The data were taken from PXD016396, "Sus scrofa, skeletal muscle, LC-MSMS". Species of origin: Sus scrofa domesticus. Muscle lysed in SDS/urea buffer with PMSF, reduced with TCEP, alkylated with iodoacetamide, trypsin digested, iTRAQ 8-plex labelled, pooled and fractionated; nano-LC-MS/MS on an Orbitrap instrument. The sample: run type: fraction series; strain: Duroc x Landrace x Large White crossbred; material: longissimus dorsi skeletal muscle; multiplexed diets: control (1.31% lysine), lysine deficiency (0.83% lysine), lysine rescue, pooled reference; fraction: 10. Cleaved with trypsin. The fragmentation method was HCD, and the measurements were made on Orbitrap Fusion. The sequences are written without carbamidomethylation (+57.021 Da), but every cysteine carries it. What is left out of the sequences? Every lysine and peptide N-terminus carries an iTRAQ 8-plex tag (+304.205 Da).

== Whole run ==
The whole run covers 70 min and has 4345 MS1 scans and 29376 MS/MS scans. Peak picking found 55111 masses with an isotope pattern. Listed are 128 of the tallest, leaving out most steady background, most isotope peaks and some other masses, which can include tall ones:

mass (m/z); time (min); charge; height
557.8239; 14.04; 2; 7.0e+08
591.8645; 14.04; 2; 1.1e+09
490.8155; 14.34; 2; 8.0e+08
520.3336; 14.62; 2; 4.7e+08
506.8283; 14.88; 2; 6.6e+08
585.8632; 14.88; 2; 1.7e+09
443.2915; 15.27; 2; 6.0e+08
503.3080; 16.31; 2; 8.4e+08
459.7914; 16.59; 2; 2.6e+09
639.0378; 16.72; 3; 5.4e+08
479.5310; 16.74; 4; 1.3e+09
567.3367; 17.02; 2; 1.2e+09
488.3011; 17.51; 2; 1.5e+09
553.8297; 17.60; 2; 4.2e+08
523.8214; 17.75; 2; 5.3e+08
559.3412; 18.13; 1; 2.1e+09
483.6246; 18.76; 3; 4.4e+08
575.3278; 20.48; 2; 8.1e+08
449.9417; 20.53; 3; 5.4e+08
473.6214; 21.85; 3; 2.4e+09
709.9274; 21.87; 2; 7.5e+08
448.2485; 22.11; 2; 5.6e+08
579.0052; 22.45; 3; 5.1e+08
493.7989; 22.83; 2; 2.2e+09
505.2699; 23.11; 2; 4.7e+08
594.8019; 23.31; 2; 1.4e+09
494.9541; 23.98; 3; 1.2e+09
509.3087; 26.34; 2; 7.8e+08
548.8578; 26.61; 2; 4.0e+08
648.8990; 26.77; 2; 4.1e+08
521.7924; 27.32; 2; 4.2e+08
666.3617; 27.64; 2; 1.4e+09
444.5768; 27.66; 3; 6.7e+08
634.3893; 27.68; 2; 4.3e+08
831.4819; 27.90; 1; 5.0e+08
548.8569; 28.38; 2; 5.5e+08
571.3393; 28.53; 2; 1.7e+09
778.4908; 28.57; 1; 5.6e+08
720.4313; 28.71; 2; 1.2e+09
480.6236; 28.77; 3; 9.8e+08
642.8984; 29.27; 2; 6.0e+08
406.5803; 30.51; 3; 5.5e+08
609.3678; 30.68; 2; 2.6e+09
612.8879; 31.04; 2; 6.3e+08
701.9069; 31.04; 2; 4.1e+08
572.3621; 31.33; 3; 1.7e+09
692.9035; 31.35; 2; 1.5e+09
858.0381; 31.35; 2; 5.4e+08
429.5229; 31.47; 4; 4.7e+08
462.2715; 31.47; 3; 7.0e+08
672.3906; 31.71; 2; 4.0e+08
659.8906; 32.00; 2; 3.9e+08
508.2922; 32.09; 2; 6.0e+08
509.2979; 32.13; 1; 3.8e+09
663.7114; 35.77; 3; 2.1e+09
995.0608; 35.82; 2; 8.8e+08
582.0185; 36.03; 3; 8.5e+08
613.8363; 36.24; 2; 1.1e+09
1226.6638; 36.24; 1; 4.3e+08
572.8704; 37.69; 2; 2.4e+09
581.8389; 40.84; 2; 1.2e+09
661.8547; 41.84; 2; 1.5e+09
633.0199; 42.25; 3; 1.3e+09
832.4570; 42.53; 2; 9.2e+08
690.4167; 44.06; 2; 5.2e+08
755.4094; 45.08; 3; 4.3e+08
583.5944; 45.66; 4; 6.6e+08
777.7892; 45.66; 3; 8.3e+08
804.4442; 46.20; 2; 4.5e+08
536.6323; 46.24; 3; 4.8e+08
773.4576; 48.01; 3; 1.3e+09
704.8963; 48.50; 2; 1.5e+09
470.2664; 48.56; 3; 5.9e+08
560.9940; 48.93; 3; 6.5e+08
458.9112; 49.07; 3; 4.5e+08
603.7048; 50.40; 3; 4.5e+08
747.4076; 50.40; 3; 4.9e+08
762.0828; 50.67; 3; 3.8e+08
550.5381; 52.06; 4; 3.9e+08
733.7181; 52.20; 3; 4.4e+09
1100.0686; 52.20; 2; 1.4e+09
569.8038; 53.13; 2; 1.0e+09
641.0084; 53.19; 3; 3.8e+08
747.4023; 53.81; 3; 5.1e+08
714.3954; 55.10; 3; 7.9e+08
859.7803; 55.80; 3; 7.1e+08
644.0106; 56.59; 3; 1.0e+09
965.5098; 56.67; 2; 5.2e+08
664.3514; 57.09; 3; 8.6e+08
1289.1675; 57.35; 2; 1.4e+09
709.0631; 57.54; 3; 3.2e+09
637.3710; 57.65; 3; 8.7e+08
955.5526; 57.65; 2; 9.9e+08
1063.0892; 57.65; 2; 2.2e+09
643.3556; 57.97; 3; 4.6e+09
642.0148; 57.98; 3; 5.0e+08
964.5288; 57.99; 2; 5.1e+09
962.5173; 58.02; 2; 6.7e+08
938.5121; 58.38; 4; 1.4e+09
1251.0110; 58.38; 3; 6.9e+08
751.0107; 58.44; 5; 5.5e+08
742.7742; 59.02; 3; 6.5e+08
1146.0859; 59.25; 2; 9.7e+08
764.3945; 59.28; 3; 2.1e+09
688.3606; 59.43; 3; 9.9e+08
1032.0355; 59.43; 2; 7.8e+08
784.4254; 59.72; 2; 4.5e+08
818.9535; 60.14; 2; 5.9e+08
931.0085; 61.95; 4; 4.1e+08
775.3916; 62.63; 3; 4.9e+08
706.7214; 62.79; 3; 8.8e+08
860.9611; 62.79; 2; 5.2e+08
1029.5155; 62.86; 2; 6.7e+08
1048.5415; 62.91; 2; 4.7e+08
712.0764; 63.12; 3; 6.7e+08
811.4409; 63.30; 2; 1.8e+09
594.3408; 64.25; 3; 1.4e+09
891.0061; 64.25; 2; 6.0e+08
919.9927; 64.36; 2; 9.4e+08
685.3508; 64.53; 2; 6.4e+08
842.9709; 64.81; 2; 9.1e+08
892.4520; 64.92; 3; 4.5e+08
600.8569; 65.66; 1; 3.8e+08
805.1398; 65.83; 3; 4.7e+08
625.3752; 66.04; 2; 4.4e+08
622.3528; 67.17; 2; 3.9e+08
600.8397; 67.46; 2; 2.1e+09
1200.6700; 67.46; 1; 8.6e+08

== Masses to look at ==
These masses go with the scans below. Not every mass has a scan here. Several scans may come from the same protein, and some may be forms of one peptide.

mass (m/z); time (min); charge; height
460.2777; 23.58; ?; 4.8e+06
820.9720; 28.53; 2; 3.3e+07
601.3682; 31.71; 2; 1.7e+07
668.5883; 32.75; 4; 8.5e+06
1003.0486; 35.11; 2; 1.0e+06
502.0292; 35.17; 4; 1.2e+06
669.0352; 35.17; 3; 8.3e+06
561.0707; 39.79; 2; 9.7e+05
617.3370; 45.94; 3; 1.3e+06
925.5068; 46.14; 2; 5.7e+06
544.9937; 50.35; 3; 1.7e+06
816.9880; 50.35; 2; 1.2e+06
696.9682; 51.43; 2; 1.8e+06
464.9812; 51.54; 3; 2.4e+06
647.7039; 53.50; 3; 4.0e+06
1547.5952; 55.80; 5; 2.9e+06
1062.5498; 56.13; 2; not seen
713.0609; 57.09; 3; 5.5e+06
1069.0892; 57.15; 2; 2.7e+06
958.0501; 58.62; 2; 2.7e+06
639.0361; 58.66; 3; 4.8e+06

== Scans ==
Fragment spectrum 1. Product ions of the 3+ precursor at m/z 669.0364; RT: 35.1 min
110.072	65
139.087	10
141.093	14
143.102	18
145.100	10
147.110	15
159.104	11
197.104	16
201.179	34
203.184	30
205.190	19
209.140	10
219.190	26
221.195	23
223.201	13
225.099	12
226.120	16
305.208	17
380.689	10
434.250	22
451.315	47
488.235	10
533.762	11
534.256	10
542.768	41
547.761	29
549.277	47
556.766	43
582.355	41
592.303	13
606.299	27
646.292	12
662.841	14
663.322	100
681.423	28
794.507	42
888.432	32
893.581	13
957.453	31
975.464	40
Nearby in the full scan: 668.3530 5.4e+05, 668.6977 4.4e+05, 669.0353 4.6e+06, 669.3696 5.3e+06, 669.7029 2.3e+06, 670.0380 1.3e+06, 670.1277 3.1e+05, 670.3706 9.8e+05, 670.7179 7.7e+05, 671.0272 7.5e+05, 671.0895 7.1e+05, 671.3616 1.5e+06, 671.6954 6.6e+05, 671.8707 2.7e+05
Fragment assignments: [(451.315, "y1"), (582.355, "y2"), (681.423, "y3"), (794.507, "y4"), (893.581, "y5"), (434.250, "b1"), (549.277, "b2"), (663.322, "b3"), (888.432, "b5"), (975.464, "b6"), (556.766, "b7++"), (606.299, "b8++"), (662.841, "b9++"), (646.292, "b3-NH3"), (957.453, "b6-H2O"), (547.761, "b7-H2O++"), (197.104, "int. SH-CO"), (225.099, "int. SH"), (226.120, "int. PQ"), (110.072, "immonium H")]
Best match: EDNPQSHVLVMK
Probability: 99%

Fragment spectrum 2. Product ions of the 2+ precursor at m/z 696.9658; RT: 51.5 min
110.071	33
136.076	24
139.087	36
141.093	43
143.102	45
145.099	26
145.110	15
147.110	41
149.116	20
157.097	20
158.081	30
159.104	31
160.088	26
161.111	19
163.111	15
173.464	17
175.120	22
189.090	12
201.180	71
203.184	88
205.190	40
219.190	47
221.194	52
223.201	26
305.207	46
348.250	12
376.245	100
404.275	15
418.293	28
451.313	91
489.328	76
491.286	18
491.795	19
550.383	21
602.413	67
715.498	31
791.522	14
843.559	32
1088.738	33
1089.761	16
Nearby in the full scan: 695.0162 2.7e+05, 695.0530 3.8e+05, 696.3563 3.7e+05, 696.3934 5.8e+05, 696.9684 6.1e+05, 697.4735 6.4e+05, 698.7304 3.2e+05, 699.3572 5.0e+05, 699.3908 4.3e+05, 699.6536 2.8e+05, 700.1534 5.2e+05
Fragment assignments: [(451.313, "y1"), (550.383, "y2"), (791.522, "y5"), (418.293, "b1"), (602.413, "b3"), (715.498, "b4"), (843.559, "b6")]
Best match: LLALGAVK
Probability: 65%
Could also be: anything else 35%

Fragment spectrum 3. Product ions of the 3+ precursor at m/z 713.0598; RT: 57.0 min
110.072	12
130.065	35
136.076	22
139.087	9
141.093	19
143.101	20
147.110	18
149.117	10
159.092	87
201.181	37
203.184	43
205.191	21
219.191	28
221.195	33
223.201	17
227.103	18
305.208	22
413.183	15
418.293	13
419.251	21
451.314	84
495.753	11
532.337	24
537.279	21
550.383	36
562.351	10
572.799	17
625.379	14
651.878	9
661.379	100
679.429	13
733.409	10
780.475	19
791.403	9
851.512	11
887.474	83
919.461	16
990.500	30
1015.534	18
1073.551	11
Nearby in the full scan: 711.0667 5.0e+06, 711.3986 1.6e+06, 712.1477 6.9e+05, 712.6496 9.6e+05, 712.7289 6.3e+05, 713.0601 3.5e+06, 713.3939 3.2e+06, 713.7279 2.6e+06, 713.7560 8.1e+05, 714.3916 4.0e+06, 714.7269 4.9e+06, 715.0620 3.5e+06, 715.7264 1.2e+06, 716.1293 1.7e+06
Fragment assignments: [(451.314, "y1"), (550.383, "y2"), (679.429, "y3"), (780.475, "y4"), (851.512, "y5"), (419.251, "b1"), (532.337, "b2"), (661.379, "b3"), (887.474, "b5"), (1073.551, "b6"), (227.103, "int. EP"), (413.183, "int. PEW"), (159.092, "immonium W")]
Best match: NLEPEWAAAATEVK
Probability: 99%

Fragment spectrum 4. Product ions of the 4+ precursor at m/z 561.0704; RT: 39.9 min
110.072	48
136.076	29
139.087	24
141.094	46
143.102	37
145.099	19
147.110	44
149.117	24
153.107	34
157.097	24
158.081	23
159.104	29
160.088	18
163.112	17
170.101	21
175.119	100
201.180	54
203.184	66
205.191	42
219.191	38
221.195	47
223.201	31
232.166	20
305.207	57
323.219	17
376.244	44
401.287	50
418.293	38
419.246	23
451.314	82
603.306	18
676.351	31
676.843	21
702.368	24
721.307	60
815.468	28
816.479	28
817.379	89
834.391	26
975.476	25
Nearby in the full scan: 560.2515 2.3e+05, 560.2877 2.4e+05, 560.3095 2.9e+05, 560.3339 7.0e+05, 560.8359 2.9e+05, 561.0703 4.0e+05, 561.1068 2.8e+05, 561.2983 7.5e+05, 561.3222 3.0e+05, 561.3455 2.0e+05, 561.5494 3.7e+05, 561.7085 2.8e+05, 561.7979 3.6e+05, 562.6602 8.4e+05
Fragment assignments: -
Best match: not identified

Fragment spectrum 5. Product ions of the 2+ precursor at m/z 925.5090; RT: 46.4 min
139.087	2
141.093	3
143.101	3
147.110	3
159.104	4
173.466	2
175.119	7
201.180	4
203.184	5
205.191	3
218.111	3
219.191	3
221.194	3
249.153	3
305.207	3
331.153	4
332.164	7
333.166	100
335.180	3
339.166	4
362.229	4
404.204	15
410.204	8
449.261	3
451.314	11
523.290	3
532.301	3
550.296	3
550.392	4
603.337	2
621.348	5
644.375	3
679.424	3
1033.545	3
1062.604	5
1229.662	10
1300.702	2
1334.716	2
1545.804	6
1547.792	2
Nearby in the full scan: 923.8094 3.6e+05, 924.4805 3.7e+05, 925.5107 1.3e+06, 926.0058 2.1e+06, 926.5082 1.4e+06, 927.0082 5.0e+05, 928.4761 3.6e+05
Fragment assignments: [(175.119, "y1"), (644.375, "y6"), (1033.545, "y11"), (1229.662, "y13"), (1300.702, "y14"), (362.229, "b1"), (449.261, "b2"), (621.348, "b4"), (532.301, "b3-H2O"), (603.337, "b4-H2O")]
Best match: GSTAPVGGGAFPAISTR
Probability: 90%

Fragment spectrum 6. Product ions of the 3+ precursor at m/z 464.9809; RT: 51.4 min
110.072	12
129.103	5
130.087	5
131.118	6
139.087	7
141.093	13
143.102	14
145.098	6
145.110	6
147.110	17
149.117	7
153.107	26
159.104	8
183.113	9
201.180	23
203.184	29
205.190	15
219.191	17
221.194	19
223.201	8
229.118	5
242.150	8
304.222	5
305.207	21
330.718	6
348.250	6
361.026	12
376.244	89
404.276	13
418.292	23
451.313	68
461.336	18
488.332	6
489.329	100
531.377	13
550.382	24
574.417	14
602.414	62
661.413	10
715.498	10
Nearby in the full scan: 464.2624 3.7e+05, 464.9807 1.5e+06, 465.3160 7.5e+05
Fragment assignments: [(451.313, "y1"), (550.382, "y2"), (488.332, "y7++"), (418.292, "b1"), (531.377, "b2"), (602.414, "b3"), (715.498, "b4"), (661.413, "y4-NH3"), (574.417, "a3"), (242.150, "int. ALG")]
Best match: LLALGAVK
Probability: 90%

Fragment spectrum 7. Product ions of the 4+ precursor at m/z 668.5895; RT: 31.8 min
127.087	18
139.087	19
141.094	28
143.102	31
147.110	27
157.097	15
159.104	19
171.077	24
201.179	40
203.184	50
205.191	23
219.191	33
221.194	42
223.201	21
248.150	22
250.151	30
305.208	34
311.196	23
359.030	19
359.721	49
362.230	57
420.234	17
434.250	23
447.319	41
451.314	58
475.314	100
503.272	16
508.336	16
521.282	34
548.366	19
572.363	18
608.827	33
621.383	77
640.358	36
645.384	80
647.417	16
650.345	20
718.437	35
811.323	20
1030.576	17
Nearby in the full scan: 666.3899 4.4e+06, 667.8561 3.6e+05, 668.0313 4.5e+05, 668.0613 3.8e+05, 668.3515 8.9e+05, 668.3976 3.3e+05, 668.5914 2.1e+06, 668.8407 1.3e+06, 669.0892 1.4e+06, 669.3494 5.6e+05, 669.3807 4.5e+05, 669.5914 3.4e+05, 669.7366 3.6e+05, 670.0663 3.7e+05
Fragment assignments: -
Best match: unknown

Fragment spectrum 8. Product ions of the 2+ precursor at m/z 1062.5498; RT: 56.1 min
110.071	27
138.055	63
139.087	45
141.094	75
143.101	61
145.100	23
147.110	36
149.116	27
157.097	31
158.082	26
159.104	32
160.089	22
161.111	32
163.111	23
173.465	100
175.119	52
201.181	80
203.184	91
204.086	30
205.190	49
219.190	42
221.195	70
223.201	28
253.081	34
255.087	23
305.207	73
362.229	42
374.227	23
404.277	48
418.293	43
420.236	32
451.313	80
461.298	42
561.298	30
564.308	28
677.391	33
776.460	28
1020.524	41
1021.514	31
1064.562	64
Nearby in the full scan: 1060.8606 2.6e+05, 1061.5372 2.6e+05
Fragment assignments: -
Best match: no reliable match

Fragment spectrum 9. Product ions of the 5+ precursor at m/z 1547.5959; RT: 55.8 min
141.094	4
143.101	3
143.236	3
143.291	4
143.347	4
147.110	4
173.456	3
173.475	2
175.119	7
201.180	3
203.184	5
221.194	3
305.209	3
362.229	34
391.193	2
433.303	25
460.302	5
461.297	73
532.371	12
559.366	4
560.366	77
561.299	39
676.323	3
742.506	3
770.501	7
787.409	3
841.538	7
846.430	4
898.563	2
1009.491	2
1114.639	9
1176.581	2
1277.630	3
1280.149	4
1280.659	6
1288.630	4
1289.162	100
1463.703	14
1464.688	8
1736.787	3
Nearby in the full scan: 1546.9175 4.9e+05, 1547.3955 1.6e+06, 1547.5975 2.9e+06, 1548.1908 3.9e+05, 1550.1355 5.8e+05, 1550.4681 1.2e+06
Fragment assignments: -
Best match: no confident match

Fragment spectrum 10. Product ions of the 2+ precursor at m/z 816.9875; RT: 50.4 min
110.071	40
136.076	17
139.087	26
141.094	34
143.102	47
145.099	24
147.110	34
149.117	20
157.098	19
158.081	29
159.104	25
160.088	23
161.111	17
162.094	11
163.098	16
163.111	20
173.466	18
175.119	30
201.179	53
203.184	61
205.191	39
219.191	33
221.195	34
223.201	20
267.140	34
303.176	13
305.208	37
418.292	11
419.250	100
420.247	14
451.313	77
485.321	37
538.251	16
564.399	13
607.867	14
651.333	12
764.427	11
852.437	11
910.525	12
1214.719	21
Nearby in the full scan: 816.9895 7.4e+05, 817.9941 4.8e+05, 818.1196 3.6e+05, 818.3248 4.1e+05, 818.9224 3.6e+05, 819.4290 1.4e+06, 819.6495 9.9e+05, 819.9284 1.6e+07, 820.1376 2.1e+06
Fragment assignments: [(451.313, "y1"), (564.399, "y2"), (1214.719, "y8"), (607.867, "y8++"), (419.250, "b1"), (305.208, "whole tag")]
Best match: NPPIDDLIK
Probability: 90%

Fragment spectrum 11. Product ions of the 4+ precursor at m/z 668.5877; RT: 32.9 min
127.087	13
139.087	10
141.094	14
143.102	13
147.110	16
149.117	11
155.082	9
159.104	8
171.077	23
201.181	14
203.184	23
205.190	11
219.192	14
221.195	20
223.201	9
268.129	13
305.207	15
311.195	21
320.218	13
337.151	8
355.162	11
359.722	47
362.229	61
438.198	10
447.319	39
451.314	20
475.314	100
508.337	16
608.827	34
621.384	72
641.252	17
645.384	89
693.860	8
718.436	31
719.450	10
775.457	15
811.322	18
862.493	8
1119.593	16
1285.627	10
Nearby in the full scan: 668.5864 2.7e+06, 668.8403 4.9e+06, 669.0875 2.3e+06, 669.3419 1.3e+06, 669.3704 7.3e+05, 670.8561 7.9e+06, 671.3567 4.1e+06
Fragment assignments: [(451.314, "y1"), (508.337, "y2"), (1119.593, "y9"), (362.229, "b1"), (475.314, "b2"), (645.384, "y4-NH3"), (447.319, "a2")]
Best match: GLDCCDVRASLGPDSTGPGK picked at isotope +1
Probability: 50%
Could also be: anything else 50%

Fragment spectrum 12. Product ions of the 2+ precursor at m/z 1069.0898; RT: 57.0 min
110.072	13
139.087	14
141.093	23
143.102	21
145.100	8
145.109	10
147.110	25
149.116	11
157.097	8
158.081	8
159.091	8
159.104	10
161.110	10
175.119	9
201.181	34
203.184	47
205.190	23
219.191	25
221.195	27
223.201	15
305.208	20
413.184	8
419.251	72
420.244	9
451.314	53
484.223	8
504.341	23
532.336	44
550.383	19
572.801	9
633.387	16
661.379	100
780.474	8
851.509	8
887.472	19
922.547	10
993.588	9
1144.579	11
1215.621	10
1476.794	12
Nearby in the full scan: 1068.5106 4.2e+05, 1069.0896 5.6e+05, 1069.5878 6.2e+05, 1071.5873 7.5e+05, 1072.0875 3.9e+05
The same neutral mass as scan 3, in a different charge state and at about the same time. Shared peaks include scan 3's b1, b2, b3, b5, y1, y2, y4 and y5.
Fragment assignments: [(451.314, "y1"), (550.383, "y2"), (780.474, "y4"), (851.509, "y5"), (922.547, "y6"), (993.588, "y7"), (1476.794, "y11"), (419.251, "b1"), (532.336, "b2"), (661.379, "b3"), (887.472, "b5"), (1144.579, "b7"), (1215.621, "b8"), (504.341, "a2"), (633.387, "a3"), (159.091, "immonium W")]
Best match: NLEPEWAAAATEVK
Probability: 99%

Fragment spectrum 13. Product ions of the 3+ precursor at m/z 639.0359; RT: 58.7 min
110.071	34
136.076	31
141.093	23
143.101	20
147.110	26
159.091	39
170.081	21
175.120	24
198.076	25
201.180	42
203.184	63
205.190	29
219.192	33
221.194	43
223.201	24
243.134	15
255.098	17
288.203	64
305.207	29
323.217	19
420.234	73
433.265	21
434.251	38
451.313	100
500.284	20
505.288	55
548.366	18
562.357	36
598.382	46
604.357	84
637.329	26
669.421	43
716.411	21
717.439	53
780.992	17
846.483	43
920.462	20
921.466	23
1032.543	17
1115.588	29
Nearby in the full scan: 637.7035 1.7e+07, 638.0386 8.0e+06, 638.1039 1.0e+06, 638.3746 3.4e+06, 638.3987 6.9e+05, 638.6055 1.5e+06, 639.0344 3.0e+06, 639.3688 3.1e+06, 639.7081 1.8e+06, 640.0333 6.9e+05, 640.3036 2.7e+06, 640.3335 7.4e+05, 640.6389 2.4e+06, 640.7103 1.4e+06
Fragment assignments: [(451.313, "y1"), (598.382, "y2"), (669.421, "y3"), (434.251, "b1"), (505.288, "b2"), (604.357, "b3"), (717.439, "b4"), (846.483, "b5"), (1032.543, "b7"), (1115.588, "b8-H2O")]
Best match: EAVLEEGTIAFK
Probability: 99%

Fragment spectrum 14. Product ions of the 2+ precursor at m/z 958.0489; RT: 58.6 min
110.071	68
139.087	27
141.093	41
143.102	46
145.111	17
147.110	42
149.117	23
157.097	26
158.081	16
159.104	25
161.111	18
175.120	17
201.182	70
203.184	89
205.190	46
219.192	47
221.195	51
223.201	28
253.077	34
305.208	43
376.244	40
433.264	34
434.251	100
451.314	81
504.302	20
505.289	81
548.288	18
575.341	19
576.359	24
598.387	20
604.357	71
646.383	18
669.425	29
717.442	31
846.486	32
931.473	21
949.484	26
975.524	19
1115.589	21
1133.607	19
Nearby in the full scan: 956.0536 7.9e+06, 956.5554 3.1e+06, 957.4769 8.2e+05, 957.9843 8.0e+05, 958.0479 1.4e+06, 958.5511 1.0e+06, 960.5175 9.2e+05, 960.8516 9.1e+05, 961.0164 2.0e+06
Same neutral mass as scan 13, at another charge and at about the same time. Recurring here: scan 13's b1, b2, b3, b4, b5, y1, y2 and y3.
Fragment assignments: [(451.314, "y1"), (598.387, "y2"), (669.425, "y3"), (434.251, "b1"), (505.289, "b2"), (604.357, "b3"), (717.442, "b4"), (846.486, "b5"), (975.524, "b6"), (1133.607, "b8"), (1115.589, "b8-H2O"), (576.359, "a3")]
Best match: EAVLEEGTIAFK
Probability: 99%

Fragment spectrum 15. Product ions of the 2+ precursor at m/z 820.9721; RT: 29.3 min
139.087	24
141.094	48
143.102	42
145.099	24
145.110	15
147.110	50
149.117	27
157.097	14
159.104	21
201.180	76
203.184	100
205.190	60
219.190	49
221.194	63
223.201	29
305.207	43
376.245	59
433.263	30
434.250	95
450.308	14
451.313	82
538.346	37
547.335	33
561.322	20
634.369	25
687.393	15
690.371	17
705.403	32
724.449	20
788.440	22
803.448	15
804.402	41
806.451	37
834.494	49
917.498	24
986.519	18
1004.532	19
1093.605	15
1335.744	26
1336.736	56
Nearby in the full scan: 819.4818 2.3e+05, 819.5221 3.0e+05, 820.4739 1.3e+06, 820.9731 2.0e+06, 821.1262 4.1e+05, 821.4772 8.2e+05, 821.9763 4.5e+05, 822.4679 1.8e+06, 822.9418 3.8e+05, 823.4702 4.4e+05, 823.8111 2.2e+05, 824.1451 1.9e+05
Fragment assignments: [(451.313, "y1"), (538.346, "y2"), (724.449, "y4"), (376.245, "b1"), (433.263, "b2"), (561.322, "b3"), (690.371, "b4"), (804.402, "b5"), (917.498, "b6"), (1004.532, "b7"), (986.519, "b7-H2O")]
Best match: AGQENISVSK
Probability: 99%
Further peaks fit a co-eluting peptide: ELSATPSAQK/2 at m/z 820.47, with b2 547.335, b3 634.369, b4 705.403, b5 806.451, y5 834.494, y8 1093.605

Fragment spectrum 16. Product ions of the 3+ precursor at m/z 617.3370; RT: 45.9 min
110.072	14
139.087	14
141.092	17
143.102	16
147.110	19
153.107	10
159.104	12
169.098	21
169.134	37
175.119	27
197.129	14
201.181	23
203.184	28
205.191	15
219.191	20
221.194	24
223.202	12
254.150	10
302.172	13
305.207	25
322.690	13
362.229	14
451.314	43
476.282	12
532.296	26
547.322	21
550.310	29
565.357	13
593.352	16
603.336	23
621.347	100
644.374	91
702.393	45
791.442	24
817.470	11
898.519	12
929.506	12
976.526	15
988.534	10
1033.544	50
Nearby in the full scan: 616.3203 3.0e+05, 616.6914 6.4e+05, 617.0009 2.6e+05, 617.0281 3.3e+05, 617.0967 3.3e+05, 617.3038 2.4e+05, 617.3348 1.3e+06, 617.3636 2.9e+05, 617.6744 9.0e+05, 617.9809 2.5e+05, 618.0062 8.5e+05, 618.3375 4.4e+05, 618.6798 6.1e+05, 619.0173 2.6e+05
Same neutral mass as scan 5, at another charge and at about the same time. Recurring here: that scan's b1, b4, y1, y6 and y11.
Fragment assignments: [(175.119, "y1"), (476.282, "y4"), (547.322, "y5"), (644.374, "y6"), (322.690, "y6++"), (791.442, "y7"), (976.526, "y10"), (1033.544, "y11"), (362.229, "b1"), (550.310, "b3"), (621.347, "b4"), (817.470, "b6"), (988.534, "b9"), (532.296, "b3-H2O"), (603.336, "b4-H2O"), (593.352, "a4"), (169.098, "int. AP"), (169.134, "int. PV-CO"), (197.129, "int. PV"), (254.150, "int. PVG"), (302.172, "int. IST")]
Best match: GSTAPVGGGAFPAISTR
Probability: 99%

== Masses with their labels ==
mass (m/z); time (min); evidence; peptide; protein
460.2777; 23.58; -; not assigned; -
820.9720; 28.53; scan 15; AGQENISVSK; ATP1A2
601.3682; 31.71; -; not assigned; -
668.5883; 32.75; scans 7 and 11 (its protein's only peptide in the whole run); GLDCCDVRASLGPDSTGPGK picked at isotope +1 (only a guess); DJ-1/PfpI domain-containing protein (A0A8D0VPR7), if the peptide is right (rests on one peptide)
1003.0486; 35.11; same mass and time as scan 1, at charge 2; EDNPQSHVLVMK; ATP1A2
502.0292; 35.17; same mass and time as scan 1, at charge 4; EDNPQSHVLVMK; ATP1A2
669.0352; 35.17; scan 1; EDNPQSHVLVMK; ATP1A2
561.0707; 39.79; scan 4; not assigned; -
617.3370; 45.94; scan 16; GSTAPVGGGAFPAISTR; Protein disulfide-isomerase A6 (A0A8D0PGB8)
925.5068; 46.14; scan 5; GSTAPVGGGAFPAISTR; Protein disulfide-isomerase A6 (A0A8D0PGB8)
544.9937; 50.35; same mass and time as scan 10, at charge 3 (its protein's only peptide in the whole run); NPPIDDLIK; KPNA3 (rests on one peptide)
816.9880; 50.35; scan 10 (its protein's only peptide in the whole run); NPPIDDLIK; KPNA3 (rests on one peptide)
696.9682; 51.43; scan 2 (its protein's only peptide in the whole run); LLALGAVK (uncertain); Uncharacterized protein (A0A8D0VK01), if the peptide is right (rests on one peptide)
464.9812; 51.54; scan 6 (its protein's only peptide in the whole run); LLALGAVK; Uncharacterized protein (A0A8D0VK01) (rests on one peptide)
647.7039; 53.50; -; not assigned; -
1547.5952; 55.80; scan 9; not assigned; -
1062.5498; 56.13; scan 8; not assigned; -
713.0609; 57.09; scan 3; NLEPEWAAAATEVK; Protein disulfide-isomerase A6 (A0A8D0PGB8)
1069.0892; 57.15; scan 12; NLEPEWAAAATEVK; Protein disulfide-isomerase A6 (A0A8D0PGB8)
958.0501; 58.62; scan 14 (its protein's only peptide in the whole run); EAVLEEGTIAFK; CD36 (rests on one peptide)
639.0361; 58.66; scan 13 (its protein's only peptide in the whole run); EAVLEEGTIAFK; CD36 (rests on one peptide)

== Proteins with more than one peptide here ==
- Scans 1 and 15: 2 peptides of Sodium/potassium-transporting ATPase subunit alpha-2 (ATP1A2, D2WKD8). These scans cover residues 433-442 and 494-505 of its 1020 residues.
- Scans 3, 5, 12 and 16: 2 peptides of Protein disulfide-isomerase A6 (A0A8D0PGB8). These scans cover residues 294-307 and 492-508 of its 689 residues.